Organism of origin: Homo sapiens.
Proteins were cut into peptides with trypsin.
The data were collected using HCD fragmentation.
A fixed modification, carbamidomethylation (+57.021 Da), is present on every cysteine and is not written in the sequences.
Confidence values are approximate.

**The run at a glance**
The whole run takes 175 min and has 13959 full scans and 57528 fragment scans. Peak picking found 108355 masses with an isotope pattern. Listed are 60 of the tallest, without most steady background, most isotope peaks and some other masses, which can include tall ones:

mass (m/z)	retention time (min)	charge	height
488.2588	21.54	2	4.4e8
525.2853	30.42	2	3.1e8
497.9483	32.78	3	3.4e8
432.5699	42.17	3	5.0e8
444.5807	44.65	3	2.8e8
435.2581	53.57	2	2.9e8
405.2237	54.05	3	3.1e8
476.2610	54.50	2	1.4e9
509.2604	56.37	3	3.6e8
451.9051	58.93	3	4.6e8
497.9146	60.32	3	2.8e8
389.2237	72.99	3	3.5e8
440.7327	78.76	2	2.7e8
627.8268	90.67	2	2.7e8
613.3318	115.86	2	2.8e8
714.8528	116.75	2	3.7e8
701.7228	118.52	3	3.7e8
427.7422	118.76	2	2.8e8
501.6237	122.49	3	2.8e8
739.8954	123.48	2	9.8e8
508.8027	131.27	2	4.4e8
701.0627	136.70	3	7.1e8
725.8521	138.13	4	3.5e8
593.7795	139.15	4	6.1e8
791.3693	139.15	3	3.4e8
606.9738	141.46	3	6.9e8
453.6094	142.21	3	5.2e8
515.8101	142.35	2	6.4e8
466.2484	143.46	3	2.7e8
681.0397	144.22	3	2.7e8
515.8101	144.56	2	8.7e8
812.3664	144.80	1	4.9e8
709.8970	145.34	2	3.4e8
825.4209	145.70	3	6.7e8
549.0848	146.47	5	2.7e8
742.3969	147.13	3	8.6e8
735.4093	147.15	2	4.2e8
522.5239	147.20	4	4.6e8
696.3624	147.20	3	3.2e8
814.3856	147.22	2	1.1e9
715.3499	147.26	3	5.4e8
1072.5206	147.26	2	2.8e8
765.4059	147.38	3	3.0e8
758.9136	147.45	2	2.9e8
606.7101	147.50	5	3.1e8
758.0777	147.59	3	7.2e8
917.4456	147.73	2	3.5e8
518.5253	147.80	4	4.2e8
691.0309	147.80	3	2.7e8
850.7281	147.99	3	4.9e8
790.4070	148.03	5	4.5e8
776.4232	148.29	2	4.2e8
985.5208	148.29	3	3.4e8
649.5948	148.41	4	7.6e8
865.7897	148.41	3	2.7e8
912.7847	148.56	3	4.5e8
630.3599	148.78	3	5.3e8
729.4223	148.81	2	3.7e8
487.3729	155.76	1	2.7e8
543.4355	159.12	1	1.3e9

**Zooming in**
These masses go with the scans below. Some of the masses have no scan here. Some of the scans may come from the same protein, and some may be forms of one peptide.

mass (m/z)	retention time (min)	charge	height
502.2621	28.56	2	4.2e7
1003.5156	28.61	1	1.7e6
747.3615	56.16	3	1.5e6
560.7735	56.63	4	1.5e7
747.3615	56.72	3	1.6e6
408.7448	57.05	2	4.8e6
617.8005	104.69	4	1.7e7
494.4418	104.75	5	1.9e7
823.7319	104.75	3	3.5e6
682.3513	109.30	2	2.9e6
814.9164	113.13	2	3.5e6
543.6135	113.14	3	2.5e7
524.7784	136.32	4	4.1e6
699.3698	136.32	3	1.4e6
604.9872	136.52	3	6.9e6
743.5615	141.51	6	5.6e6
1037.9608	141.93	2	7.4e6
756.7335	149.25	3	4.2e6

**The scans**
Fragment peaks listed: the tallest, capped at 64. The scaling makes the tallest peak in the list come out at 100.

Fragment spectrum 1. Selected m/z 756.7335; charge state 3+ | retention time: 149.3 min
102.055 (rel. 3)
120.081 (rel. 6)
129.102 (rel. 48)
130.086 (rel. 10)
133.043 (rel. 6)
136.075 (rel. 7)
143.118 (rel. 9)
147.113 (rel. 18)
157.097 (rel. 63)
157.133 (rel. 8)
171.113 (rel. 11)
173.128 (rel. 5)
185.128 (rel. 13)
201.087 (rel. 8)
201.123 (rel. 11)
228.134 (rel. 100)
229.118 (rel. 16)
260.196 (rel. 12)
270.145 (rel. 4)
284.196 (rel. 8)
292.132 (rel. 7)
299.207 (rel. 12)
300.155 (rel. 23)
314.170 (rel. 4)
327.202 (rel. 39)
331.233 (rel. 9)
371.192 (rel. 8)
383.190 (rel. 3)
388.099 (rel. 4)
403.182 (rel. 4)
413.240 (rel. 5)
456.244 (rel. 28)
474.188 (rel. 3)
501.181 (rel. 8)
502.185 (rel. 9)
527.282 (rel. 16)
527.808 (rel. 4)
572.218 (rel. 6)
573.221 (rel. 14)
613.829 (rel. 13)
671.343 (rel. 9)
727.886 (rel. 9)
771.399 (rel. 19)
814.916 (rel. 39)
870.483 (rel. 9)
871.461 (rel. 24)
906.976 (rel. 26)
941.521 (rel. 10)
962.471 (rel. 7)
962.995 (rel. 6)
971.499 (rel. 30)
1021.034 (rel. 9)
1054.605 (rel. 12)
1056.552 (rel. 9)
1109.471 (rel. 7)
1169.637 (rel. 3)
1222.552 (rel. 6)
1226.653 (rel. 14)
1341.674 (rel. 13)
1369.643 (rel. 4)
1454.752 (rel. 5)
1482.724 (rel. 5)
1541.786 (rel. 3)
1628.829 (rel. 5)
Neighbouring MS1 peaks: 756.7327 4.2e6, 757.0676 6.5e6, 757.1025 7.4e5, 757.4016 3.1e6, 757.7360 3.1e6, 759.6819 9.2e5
Peak labels: 147.113 = y1 +K, 260.196 = y2 +L, 331.233 = y3 +A, 870.483 = y7, 941.521 = y8 +A, 1054.605 = y9 +L, 527.808 = y9++, 1169.637 = y10 +D, 1226.653 = y11 +G, 613.829 = y11++, 1341.674 = y12 +D, 671.343 = y12++, 1454.752 = y13 +L, 727.886 = y13++, 1541.786 = y14 +S, 771.399 = y14++, 1628.829 = y15 +S, 814.916 = y15++, 871.461 = y16++ +L, 906.976 = y17++ +A, 971.499 = y18++ +E, 1021.034 = y19++ +V, 1056.552 = y20++ +A, 157.097 = b1 +[+43.0058]-L, 228.134 = b2 +A, 327.202 = b3 +V, 456.244 = b4 +E, 527.282 = b5 +A, 130.086 = y1-NH3, 129.102 = a1, 299.207 = a3, 143.118 = internal AV-CO, 157.133 = internal AL-CO, 171.113 = internal AV, 173.128 = internal LS-CO, 185.128 = internal AL, 201.087 = internal EA, 201.123 = internal LS, 229.118 = internal VE, 300.155 = internal AVE, 314.170 = internal EAL, 371.192 = internal AVEA, 403.182 = internal SSLD, 413.240 = internal VEAL, 102.055 = imm. E, 136.075 = imm. Y
Ranked matches:
1. [+43.0058]-LAVEALSSLDGDLAGRYYALK [high, 90%]
From: Creatine kinase B-type (CKB, P12277)

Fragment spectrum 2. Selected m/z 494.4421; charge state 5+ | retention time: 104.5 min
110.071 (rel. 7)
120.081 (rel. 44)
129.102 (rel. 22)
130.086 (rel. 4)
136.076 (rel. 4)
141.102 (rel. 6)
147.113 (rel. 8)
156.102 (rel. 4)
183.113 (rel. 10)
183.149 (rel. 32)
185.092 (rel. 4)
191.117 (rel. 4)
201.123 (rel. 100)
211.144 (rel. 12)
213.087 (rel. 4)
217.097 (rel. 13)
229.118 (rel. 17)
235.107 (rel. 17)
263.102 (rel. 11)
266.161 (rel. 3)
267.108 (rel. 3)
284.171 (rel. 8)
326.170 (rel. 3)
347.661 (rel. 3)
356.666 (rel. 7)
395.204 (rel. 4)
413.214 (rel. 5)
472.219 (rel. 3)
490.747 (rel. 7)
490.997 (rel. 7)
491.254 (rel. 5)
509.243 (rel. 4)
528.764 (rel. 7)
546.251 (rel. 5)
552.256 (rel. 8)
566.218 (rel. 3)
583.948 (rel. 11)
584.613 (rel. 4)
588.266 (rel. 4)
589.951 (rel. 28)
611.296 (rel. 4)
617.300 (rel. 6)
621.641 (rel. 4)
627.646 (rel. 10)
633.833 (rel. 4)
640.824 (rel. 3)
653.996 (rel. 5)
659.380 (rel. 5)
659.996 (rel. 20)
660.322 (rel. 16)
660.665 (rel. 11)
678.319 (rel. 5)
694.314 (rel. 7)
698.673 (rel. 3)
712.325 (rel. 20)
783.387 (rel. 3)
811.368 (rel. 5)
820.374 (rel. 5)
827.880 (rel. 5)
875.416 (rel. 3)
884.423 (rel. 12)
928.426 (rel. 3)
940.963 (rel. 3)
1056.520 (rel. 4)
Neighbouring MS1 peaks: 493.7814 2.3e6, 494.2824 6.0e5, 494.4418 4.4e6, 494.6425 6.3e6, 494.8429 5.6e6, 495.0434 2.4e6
Peak labels: 147.113 = y1 +K, 284.171 = y2 +H, 413.214 = y3 +E, 712.325 = y6 +PSD, 356.666 = y6++, 509.243 = y13+++, 827.880 = y14++ +E, 552.256 = y14+++, 884.423 = y15++ +I, 589.951 = y15+++, 940.963 = y16++ +I, 627.646 = y16+++, 659.996 = y17+++ +P, 229.118 = b2 +DL, 588.266 = b5 +FDP, 129.102 = y1-H2O, 130.086 = y1-NH3, 266.161 = y2-H2O, 395.204 = y3-H2O, 694.314 = y6-H2O, 347.661 = y6-H2O++, 875.416 = y15-H2O++, 201.123 = a2, 183.149 = internal PI-CO, 185.092 = internal PS, 211.144 = internal PI, 213.087 = internal DP, 235.107 = internal FD-CO, 263.102 = internal FD, 267.108 = internal EH, 326.170 = internal DPI, 566.218 = internal PSDEH, 110.071 = imm. H, 120.081 = imm. F, 136.076 = imm. Y
Ranked matches:
1. DLFDPIIEDRHGGYKPSDEHK [very high, 99%]
From: Creatine kinase B-type (CKB, P12277)

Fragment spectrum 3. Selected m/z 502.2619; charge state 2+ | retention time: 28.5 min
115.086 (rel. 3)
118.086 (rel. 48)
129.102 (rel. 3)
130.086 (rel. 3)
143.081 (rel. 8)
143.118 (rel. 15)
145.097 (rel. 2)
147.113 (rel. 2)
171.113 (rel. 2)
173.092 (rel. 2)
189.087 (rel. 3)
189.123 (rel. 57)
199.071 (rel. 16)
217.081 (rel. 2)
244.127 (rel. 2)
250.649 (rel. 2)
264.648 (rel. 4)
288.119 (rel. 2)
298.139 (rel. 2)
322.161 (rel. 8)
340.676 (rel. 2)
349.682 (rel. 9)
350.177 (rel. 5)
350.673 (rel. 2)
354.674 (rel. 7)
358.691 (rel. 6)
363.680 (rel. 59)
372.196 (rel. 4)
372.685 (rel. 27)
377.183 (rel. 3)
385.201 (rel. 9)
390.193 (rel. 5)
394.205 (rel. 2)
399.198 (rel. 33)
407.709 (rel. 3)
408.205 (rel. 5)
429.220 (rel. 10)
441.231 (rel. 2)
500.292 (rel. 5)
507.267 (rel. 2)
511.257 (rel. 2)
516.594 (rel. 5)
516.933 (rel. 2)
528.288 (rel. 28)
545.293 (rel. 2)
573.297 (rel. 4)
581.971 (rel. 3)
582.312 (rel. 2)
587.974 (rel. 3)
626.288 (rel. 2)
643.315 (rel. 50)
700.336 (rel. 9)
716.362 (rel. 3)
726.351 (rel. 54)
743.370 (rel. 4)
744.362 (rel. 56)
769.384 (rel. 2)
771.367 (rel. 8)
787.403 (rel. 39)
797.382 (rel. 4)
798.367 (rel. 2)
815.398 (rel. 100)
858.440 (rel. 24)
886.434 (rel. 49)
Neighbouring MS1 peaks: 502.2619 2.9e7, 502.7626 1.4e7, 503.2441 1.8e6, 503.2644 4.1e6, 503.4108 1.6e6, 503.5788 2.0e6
Peak labels: 118.086 = y1 +V, 189.123 = y2 +A, 372.196 = b4, 429.220 = b5 +G, 528.288 = b6 +V, 264.648 = b6++, 643.315 = b7 +D, 322.161 = b7++, 744.362 = b8 +T, 372.685 = b8++, 815.398 = b9 +A, 408.205 = b9++, 886.434 = b10 +A, 171.113 = y2-H2O, 511.257 = b6-NH3, 626.288 = b7-NH3, 726.351 = b8-H2O, 363.680 = b8-H2O++, 797.382 = b9-H2O, 798.367 = b9-NH3, 399.198 = b9-H2O++, 500.292 = a6, 787.403 = a9, 858.440 = a10, 115.086 = internal AA-CO, 143.081 = internal AA, 145.097 = internal TA-CO, 173.092 = internal TA, 189.087 = internal DT-CO, 199.071 = internal DT-H2O, 217.081 = internal DT, 244.127 = internal TAA, 288.119 = internal DTA
Ranked matches:
1. RGTGGVDTAAV [very high, 99%]
From: Creatine kinase B-type (CKB, P12277) (or a close relative)

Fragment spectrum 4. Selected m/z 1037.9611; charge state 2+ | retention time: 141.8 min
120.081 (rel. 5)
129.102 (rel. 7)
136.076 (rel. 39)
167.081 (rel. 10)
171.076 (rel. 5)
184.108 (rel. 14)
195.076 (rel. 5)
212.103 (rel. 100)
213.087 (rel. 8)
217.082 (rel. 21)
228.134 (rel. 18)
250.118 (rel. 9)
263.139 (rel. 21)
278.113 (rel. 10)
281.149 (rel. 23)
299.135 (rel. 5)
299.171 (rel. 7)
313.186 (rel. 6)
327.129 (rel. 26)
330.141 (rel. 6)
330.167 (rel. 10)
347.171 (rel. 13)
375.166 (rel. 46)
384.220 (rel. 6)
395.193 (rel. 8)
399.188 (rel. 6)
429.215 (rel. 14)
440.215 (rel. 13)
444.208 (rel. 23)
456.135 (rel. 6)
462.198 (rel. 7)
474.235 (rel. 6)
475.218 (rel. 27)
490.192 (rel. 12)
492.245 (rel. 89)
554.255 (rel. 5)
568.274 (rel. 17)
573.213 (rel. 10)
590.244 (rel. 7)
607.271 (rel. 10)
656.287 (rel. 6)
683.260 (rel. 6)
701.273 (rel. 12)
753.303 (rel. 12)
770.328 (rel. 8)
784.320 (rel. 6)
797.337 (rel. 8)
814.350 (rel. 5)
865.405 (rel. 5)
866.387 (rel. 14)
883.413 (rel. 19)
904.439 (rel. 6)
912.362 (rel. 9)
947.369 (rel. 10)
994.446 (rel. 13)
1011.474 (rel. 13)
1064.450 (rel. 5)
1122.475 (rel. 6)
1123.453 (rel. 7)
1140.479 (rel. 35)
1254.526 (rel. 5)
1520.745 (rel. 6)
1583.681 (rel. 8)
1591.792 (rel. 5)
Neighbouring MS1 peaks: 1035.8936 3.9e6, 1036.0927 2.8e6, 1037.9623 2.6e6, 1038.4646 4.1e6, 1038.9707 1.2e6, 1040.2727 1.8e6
Peak labels: 281.149 = y2 +YV, 395.193 = y3 +N, 492.245 = y4 +P, 607.271 = y5 +D, 1064.450 = y10, 217.082 = b2 +TD, 330.167 = b3 +L, 444.208 = b4 +N, 656.287 = b6 +PD, 770.328 = b7 +N, 883.413 = b8 +L, 1011.474 = b9 +Q, 1583.681 = b15, 263.139 = y2-H2O, 474.235 = y4-H2O, 475.218 = y4-NH3, 590.244 = y5-NH3, 753.303 = b7-NH3, 865.405 = b8-H2O, 866.387 = b8-NH3, 994.446 = b9-NH3, 299.171 = internal LQG, 327.129 = internal NPD, 375.166 = internal PNY, 440.215 = internal DLNP, 490.192 = internal DPNY, 568.274 = internal PDNLQ, 136.076 = imm. Y
Ranked matches:
1. TDLNPDNLQGGDDLDPNYV [very high, 99%]
From: Creatine kinase B-type (CKB, P12277)

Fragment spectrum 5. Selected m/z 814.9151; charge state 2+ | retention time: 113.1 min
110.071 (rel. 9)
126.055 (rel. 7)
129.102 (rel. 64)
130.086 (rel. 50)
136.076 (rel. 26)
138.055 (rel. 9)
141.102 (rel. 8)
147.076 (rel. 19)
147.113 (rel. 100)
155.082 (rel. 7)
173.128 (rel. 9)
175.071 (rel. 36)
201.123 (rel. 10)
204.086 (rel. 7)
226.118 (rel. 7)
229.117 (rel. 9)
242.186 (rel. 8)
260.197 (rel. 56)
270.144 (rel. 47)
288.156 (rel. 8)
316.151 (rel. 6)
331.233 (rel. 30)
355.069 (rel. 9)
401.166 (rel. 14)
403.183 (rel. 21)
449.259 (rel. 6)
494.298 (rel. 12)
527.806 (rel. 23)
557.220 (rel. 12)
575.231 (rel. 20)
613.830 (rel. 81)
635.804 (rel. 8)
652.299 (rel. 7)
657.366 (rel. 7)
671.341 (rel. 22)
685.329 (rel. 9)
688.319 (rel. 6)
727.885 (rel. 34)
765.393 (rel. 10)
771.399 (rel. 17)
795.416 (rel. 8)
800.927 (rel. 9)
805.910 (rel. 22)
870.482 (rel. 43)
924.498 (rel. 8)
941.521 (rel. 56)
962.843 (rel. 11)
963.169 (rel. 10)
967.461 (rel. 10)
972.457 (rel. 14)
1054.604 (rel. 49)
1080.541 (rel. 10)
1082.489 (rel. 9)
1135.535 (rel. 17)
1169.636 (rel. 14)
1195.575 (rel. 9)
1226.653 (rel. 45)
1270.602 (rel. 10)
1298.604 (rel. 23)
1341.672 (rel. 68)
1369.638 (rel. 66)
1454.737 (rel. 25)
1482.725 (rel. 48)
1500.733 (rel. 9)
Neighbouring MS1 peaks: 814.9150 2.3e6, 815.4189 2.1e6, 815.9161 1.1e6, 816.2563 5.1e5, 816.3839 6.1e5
Relative to scan 1, this peptide measures about 639.36 Da lighter. The peaks in common include scan 1's y9++, y10, y11, y11++, y12, y12++, y13++ and y14++.
Peak labels: 147.113 = y1 +K, 260.197 = y2 +L, 331.233 = y3 +A, 494.298 = y4 +Y, 657.366 = y5 +Y, 870.482 = y7 +GR, 941.521 = y8 +A, 1054.604 = y9 +L, 527.806 = y9++, 1169.636 = y10 +D, 1226.653 = y11 +G, 613.830 = y11++, 1341.672 = y12 +D, 671.341 = y12++, 727.885 = y13++ +L, 771.399 = y14++ +S, 175.071 = b2 +SS, 288.156 = b3 +L, 403.183 = b4 +D, 575.231 = b6 +GD, 688.319 = b7 +L, 1135.535 = b11, 1298.604 = b12 +Y, 1369.638 = b13 +A, 685.329 = b13++, 1482.725 = b14 +L, 129.102 = y1-H2O, 130.086 = y1-NH3, 242.186 = y2-H2O, 924.498 = y8-NH3, 270.144 = b3-H2O, 557.220 = b6-H2O, 147.076 = a2, 1270.602 = a12, 805.910 = precursor-H2O++, 173.128 = internal SL-CO, 201.123 = internal SL, 229.117 = internal LD, 316.151 = internal SLD, 401.166 = internal LDGD, 136.076 = imm. Y
Ranked matches:
1. SSLDGDLAGRYYALK [very high, 99%]
From: Creatine kinase B-type (CKB, P12277)

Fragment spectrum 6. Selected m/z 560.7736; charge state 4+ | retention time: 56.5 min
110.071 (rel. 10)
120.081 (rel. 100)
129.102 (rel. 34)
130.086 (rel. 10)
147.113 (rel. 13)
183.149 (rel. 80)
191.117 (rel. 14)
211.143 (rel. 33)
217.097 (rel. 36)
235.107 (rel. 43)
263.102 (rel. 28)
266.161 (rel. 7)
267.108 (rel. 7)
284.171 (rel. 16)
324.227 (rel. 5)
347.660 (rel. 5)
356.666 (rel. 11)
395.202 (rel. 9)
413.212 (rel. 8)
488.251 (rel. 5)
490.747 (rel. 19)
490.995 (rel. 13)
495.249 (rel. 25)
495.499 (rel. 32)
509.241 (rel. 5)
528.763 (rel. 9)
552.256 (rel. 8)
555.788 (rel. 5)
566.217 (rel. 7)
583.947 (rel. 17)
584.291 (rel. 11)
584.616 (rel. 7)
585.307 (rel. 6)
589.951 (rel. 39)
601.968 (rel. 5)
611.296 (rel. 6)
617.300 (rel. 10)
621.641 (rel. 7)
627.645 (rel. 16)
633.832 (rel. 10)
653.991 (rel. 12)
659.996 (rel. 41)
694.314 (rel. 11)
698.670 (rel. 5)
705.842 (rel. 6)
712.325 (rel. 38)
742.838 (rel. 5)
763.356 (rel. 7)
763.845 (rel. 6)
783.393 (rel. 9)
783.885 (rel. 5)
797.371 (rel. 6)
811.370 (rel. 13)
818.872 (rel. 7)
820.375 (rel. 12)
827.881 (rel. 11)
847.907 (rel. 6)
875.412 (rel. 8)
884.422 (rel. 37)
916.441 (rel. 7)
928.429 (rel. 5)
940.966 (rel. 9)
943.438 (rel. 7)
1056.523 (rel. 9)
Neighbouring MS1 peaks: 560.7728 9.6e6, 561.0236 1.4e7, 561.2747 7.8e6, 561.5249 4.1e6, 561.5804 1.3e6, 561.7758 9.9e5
Against scan 2, the neutral mass is about 228.11 Da lighter. The peaks in common include that scan's y13+++, y14++, y14+++, y15++, y15+++, y16++, y16+++ and y17+++.
Peak labels: 147.113 = y1 +K, 284.171 = y2 +H, 413.212 = y3 +E, 712.325 = y6 +PSD, 356.666 = y6++, 705.842 = y12++, 763.356 = y13++ +D, 509.241 = y13+++, 827.881 = y14++ +E, 552.256 = y14+++, 884.422 = y15++ +I, 589.951 = y15+++, 940.966 = y16++ +I, 627.645 = y16+++, 659.996 = y17+++ +P, 495.249 = y17++++, 263.102 = b2 +FD, 129.102 = y1-H2O, 130.086 = y1-NH3, 266.161 = y2-H2O, 395.202 = y3-H2O, 694.314 = y6-H2O, 347.660 = y6-H2O++, 818.872 = y14-H2O++, 875.412 = y15-H2O++, 235.107 = a2, 183.149 = internal PI-CO, 211.143 = internal PI, 267.108 = internal EH, 324.227 = internal PII, 566.217 = internal PSDEH, 110.071 = imm. H, 120.081 = imm. F, 495.499 = y17++++ iso1
Ranked matches:
1. FDPIIEDRHGGYKPSDEHK [very high, 99%]
From: Creatine kinase B-type (CKB, P12277)

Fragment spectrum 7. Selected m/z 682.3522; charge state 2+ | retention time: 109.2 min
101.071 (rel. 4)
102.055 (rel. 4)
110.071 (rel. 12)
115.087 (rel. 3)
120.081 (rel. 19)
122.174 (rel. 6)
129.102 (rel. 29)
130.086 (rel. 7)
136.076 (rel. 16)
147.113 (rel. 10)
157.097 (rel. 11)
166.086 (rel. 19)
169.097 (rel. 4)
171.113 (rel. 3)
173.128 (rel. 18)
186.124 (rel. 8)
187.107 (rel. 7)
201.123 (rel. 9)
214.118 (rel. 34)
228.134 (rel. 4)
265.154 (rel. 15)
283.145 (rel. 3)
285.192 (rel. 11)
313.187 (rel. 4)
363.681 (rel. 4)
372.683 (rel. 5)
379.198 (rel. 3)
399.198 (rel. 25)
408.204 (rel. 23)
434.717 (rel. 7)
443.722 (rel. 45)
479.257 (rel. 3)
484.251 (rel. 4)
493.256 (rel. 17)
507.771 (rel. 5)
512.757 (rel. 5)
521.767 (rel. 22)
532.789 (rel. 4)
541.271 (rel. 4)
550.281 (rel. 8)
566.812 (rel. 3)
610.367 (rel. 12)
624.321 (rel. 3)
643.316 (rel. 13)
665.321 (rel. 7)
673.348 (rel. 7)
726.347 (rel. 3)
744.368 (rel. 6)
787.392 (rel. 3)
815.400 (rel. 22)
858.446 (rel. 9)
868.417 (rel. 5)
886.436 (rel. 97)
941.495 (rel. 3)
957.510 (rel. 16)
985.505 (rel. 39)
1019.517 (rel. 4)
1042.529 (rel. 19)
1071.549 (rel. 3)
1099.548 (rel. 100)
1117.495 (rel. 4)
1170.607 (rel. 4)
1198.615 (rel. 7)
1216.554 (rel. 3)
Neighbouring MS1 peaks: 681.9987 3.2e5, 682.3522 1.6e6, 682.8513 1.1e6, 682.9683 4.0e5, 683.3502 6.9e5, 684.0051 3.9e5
Compared with scan 3, the neutral mass is about 360.18 Da heavier. Recurring here: scan 3's b7, b8, b8++, b9, b9++ and b10.
Peak labels: 166.086 = y1 +F, 265.154 = y2 +V, 379.198 = y4 +GG, 643.316 = b7, 744.368 = b8 +T, 372.683 = b8++, 815.400 = b9 +A, 408.204 = b9++, 886.436 = b10 +A, 443.722 = b10++, 985.505 = b11 +V, 493.256 = b11++, 1042.529 = b12 +G, 521.767 = b12++, 1099.548 = b13 +G, 550.281 = b13++, 1198.615 = b14 +V, 726.347 = b8-H2O, 363.681 = b8-H2O++, 399.198 = b9-H2O++, 434.717 = b10-H2O++, 484.251 = b11-H2O++, 512.757 = b12-H2O++, 541.271 = b13-H2O++, 858.446 = a10, 957.510 = a11, 1071.549 = a13, 673.348 = precursor-H2O++, 129.102 = internal GV-CO, 157.097 = internal GV, 171.113 = internal AV, 214.118 = internal GGV, 228.134 = internal AVG, 313.187 = internal VGGV, 120.081 = imm. F
Ranked matches:
1. RGTGGVDTAAVGGVF [very high, 99%]
From: Creatine kinase B-type (CKB, P12277)

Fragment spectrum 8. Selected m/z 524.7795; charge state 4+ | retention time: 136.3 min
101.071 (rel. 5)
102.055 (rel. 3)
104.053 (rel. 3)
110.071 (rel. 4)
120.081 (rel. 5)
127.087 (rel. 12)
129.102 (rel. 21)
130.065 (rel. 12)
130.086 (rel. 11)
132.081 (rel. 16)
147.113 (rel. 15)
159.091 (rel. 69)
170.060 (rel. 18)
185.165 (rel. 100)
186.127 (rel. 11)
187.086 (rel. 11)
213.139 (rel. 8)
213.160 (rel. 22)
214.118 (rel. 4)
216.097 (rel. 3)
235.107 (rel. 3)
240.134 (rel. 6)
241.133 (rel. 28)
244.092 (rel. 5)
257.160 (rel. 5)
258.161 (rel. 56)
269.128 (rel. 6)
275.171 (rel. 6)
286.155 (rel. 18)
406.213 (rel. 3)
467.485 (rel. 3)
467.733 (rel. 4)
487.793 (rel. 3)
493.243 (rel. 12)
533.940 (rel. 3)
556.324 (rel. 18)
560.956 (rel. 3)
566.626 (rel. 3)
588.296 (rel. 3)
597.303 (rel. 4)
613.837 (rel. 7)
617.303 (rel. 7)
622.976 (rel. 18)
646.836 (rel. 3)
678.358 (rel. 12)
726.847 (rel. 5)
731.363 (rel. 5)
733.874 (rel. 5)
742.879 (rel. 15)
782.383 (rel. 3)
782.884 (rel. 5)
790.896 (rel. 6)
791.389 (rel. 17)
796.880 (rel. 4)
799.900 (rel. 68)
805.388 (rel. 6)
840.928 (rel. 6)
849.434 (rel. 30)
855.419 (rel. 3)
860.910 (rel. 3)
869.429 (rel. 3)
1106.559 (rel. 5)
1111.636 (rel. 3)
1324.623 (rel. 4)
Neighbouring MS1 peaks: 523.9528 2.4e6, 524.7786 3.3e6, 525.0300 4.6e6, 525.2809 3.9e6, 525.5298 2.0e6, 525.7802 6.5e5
Peak labels: 147.113 = y1 +K, 275.171 = y2 +Q, 406.213 = y3 +M, 493.243 = y4 +S, 487.793 = y8++, 1111.636 = y9 +H, 556.324 = y9++, 613.837 = y10++ +D, 678.358 = y11++ +E, 742.879 = y12++ +E, 799.900 = y13++ +N, 849.434 = y14++ +V, 566.626 = y14+++, 213.160 = b2 +LV, 129.102 = y1-H2O, 130.086 = y1-NH3, 257.160 = y2-H2O, 733.874 = y12-H2O++, 790.896 = y13-H2O++, 791.389 = y13-NH3++, 840.928 = y14-NH3++, 185.165 = a2, 214.118 = internal VN, 216.097 = internal NE-CO, 244.092 = internal NE, 258.161 = internal VW-CO, 286.155 = internal VW, 101.071 = imm. Q, 102.055 = imm. E, 104.053 = imm. M, 110.071 = imm. H, 159.091 = imm. W
Ranked matches:
1. LVWVNEEDHLRVISMQK [very high, 99%]
From: Creatine kinase B-type (CKB, P12277)

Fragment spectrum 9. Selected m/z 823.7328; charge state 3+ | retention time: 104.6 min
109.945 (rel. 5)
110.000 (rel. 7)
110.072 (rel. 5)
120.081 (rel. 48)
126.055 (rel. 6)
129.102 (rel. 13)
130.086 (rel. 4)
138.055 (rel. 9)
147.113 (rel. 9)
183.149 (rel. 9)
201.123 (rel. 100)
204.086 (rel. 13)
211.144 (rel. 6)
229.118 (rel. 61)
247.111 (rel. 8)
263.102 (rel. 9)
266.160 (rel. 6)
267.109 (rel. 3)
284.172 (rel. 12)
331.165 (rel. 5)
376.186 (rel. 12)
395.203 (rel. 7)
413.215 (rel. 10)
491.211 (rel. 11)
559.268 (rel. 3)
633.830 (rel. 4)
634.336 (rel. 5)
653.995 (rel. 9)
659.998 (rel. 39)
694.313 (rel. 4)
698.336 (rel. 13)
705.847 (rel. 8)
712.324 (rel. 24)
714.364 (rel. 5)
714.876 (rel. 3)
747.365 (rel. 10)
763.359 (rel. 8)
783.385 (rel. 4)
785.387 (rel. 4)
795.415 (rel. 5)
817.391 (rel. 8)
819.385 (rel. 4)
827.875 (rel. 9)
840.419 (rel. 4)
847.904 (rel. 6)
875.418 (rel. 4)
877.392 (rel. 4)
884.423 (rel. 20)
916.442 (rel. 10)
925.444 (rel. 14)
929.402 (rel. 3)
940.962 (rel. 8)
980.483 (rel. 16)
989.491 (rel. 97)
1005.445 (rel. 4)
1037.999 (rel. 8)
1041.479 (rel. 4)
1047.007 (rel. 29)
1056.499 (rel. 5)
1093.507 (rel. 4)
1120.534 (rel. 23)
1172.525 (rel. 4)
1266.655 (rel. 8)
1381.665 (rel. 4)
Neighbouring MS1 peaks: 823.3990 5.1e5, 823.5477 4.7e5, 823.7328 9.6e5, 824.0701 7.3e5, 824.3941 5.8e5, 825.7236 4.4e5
Peak labels: 147.113 = y1 +K, 284.172 = y2 +H, 413.215 = y3 +E, 712.324 = y6 +PSD, 840.419 = y7 +K, 559.268 = y10++ +GGY, 705.847 = y12++ +RH, 763.359 = y13++ +D, 827.875 = y14++ +E, 884.423 = y15++ +I, 940.962 = y16++ +I, 989.491 = y17++ +P, 1047.007 = y18++ +D, 698.336 = y18+++, 1120.534 = y19++ +F, 747.365 = y19+++, 229.118 = b2 +DL, 376.186 = b3 +F, 491.211 = b4 +D, 129.102 = y1-H2O, 130.086 = y1-NH3, 266.160 = y2-H2O, 395.203 = y3-H2O, 694.313 = y6-H2O, 875.418 = y15-H2O++, 980.483 = y17-H2O++, 1037.999 = y18-H2O++, 201.123 = a2, 817.391 = precursor-H2O+++, 183.149 = internal PI-CO, 211.144 = internal PI, 263.102 = internal FD, 267.109 = internal EH, 110.072 = imm. H, 120.081 = imm. F
Ranked matches:
1. DLFDPIIEDRHGGYKPSDEHK via the M+1 peak [very high, 99%]
From: Creatine kinase B-type (CKB, P12277)

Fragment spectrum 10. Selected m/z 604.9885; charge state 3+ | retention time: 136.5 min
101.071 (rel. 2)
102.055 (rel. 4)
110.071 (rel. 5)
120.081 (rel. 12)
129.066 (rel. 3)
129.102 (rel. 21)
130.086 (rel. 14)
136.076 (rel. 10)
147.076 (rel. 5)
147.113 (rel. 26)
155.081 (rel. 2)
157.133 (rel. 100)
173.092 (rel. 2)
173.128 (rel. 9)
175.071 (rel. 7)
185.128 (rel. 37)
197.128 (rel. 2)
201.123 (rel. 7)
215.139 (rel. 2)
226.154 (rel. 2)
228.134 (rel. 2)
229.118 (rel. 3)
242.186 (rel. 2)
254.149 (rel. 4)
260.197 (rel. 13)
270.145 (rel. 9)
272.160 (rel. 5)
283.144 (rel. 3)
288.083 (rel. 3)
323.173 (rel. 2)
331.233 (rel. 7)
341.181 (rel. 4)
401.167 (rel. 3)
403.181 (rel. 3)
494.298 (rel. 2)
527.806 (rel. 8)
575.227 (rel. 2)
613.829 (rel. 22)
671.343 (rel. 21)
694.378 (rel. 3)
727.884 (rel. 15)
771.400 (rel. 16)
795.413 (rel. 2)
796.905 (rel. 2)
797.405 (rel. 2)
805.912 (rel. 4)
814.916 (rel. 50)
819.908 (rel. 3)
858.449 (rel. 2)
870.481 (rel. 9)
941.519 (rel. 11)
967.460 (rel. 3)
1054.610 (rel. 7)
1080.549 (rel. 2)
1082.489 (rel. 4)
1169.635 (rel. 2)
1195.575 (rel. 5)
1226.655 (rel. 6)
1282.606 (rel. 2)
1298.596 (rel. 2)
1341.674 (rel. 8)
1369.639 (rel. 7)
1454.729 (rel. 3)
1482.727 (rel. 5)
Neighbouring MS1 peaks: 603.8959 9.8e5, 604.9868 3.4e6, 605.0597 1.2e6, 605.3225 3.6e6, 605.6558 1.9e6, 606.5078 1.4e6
Against scan 5, the neutral mass is about 184.13 Da heavier. Recurring here: scan 5's y9++, y10, y11, y11++, y12, y12++, y13++ and y14++. Moved by the same mass: that scan's b12 to 1482.727 (b14 here).
Peak labels: 147.113 = y1 +K, 260.197 = y2 +L, 331.233 = y3 +A, 494.298 = y4 +Y, 870.481 = y7 +GRY, 941.519 = y8 +A, 1054.610 = y9 +L, 527.806 = y9++, 1169.635 = y10 +D, 1226.655 = y11 +G, 613.829 = y11++, 1341.674 = y12 +D, 671.343 = y12++, 727.884 = y13++ +L, 771.400 = y14++ +S, 814.916 = y15++ +S, 185.128 = b2 +AL, 272.160 = b3 +S, 1482.727 = b14, 129.102 = y1-H2O, 130.086 = y1-NH3, 242.186 = y2-H2O, 805.912 = y15-H2O++, 254.149 = b3-H2O, 341.181 = b4-H2O, 157.133 = a2, 1454.729 = a14, 101.071 = internal AG-CO, 129.066 = internal AG, 147.076 = internal SS-CO, 173.128 = internal LS-CO, 175.071 = internal SS, 201.123 = internal LS, 229.118 = internal LD, 288.083 = internal DGD, 401.167 = internal LDGD, 403.181 = internal SSLD, 136.076 = imm. Y
Ranked matches:
1. ALSSLDGDLAGRYYALK [very high, 99%]
From: Creatine kinase B-type (CKB, P12277)

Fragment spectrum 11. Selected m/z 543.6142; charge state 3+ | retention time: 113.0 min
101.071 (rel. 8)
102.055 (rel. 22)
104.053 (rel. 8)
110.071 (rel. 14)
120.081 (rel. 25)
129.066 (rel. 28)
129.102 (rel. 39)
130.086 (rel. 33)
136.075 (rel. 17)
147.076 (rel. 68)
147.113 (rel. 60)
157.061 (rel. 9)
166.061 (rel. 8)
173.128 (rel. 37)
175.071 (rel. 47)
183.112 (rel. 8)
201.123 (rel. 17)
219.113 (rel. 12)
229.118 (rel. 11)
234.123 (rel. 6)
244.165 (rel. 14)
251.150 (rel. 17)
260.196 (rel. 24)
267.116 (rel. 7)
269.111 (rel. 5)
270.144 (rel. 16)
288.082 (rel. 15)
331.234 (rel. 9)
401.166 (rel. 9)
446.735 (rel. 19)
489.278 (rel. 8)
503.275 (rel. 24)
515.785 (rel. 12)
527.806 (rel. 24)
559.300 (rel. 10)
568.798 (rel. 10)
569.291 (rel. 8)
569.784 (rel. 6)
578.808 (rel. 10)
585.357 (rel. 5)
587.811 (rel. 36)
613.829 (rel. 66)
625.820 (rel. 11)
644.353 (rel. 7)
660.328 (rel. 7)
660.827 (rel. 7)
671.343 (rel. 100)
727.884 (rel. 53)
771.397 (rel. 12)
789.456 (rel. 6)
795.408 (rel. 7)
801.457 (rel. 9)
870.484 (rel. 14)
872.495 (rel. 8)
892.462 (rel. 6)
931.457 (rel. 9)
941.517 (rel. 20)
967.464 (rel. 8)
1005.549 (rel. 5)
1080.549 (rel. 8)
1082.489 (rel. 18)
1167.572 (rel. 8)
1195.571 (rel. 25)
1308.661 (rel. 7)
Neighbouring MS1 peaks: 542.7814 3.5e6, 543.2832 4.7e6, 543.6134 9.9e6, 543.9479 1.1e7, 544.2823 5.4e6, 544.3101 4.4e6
The same neutral mass as scan 5, in a different charge state and at about the same time. Recurring here: that scan's y3, y7, y8, y9++, y11++, y12++, y13++ and y14++.
Peak labels: 147.113 = y1 +K, 260.196 = y2 +L, 331.234 = y3 +A, 870.484 = y7, 941.517 = y8 +A, 527.806 = y9++ +L, 613.829 = y11++ +GD, 671.343 = y12++ +D, 727.884 = y13++ +L, 771.397 = y14++ +S, 175.071 = b2 +SS, 129.102 = y1-H2O, 130.086 = y1-NH3, 157.061 = b2-H2O, 270.144 = b3-H2O, 147.076 = a2, 101.071 = internal AG-CO, 129.066 = internal AG, 173.128 = internal SL-CO, 183.112 = internal SL-H2O, 201.123 = internal SL, 229.118 = internal LD, 288.082 = internal DGD, 401.166 = internal LDGD, 136.075 = imm. Y
Ranked matches:
1. SSLDGDLAGRYYALK [very high, 99%]
From: Creatine kinase B-type (CKB, P12277)

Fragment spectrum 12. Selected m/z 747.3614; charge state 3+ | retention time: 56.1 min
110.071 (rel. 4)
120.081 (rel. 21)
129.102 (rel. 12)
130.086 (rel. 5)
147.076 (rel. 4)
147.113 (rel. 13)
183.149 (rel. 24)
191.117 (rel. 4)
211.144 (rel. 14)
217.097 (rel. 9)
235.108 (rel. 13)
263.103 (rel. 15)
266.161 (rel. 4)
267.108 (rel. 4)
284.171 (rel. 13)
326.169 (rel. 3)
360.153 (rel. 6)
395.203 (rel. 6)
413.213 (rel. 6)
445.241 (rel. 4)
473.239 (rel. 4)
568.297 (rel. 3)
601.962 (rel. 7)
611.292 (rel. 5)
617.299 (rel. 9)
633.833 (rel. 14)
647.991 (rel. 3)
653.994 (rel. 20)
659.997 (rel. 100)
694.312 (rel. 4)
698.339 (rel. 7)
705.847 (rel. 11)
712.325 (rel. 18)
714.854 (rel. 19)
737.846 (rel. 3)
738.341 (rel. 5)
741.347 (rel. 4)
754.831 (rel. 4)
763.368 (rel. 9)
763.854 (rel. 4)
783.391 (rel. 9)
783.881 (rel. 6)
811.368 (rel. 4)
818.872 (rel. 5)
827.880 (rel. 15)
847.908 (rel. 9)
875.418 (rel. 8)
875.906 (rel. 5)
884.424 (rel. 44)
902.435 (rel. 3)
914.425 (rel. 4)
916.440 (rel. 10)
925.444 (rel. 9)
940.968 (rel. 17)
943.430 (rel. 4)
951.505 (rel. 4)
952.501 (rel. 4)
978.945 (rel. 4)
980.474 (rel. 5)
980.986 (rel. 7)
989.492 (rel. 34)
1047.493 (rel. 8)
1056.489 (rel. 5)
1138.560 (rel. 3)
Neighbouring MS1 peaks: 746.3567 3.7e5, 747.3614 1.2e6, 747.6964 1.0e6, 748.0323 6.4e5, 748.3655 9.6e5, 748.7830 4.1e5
Same neutral mass as scan 6, at another charge and at about the same time. The peaks in common include that scan's y2, y3, y6, y12++, y14++, y15++, y16++ and y17+++.
Peak labels: 147.113 = y1 +K, 284.171 = y2 +H, 413.213 = y3 +E, 712.325 = y6 +PSD, 705.847 = y12++, 827.880 = y14++ +ED, 884.424 = y15++ +I, 940.968 = y16++ +I, 989.492 = y17++ +P, 659.997 = y17+++, 698.339 = y18+++ +D, 263.103 = b2 +FD, 360.153 = b3 +P, 473.239 = b4 +I, 1047.493 = b18++, 129.102 = y1-H2O, 130.086 = y1-NH3, 266.161 = y2-H2O, 395.203 = y3-H2O, 694.312 = y6-H2O, 818.872 = y14-H2O++, 875.418 = y15-H2O++, 875.906 = y15-NH3++, 980.986 = y17-NH3++, 847.908 = b15-H2O++, 235.108 = a2, 445.241 = a4, 183.149 = internal PI-CO, 211.144 = internal PI, 267.108 = internal EH, 326.169 = internal DPI, 568.297 = internal PIIED, 110.071 = imm. H, 120.081 = imm. F
Ranked matches:
1. FDPIIEDRHGGYKPSDEHK [very high, 99%]
From: Creatine kinase B-type (CKB, P12277)

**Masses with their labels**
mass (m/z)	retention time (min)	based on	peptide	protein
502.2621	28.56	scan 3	RGTGGVDTAAV	CKB (or a close relative)
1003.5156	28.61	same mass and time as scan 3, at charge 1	RGTGGVDTAAV	CKB (or a close relative)
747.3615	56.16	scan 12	FDPIIEDRHGGYKPSDEHK	CKB
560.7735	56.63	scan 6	FDPIIEDRHGGYKPSDEHK	CKB
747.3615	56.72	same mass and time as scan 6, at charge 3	FDPIIEDRHGGYKPSDEHK	CKB
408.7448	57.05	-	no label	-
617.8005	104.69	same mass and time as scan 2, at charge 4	DLFDPIIEDRHGGYKPSDEHK	CKB
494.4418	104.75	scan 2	DLFDPIIEDRHGGYKPSDEHK	CKB
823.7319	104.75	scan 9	DLFDPIIEDRHGGYKPSDEHK via the M+1 peak	CKB
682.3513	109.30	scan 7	RGTGGVDTAAVGGVF	CKB
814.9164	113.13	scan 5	SSLDGDLAGRYYALK	CKB
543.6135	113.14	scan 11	SSLDGDLAGRYYALK	CKB
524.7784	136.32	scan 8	LVWVNEEDHLRVISMQK	CKB
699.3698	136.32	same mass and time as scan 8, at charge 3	LVWVNEEDHLRVISMQK	CKB
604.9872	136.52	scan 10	ALSSLDGDLAGRYYALK	CKB
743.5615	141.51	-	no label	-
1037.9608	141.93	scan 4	TDLNPDNLQGGDDLDPNYV	CKB
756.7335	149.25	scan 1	[+43.0058]-LAVEALSSLDGDLAGRYYALK	CKB

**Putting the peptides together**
- Scans 1, 2, 3, 4, 5, 6, 7, 8, 9, 10, 11 and 12: 9 peptides of Creatine kinase B-type (CKB, P12277). These scans cover residues 87-126, 157-177, 226-242 and 320-334 of its 381 residues. 1 of the peptides could also come from a close relative.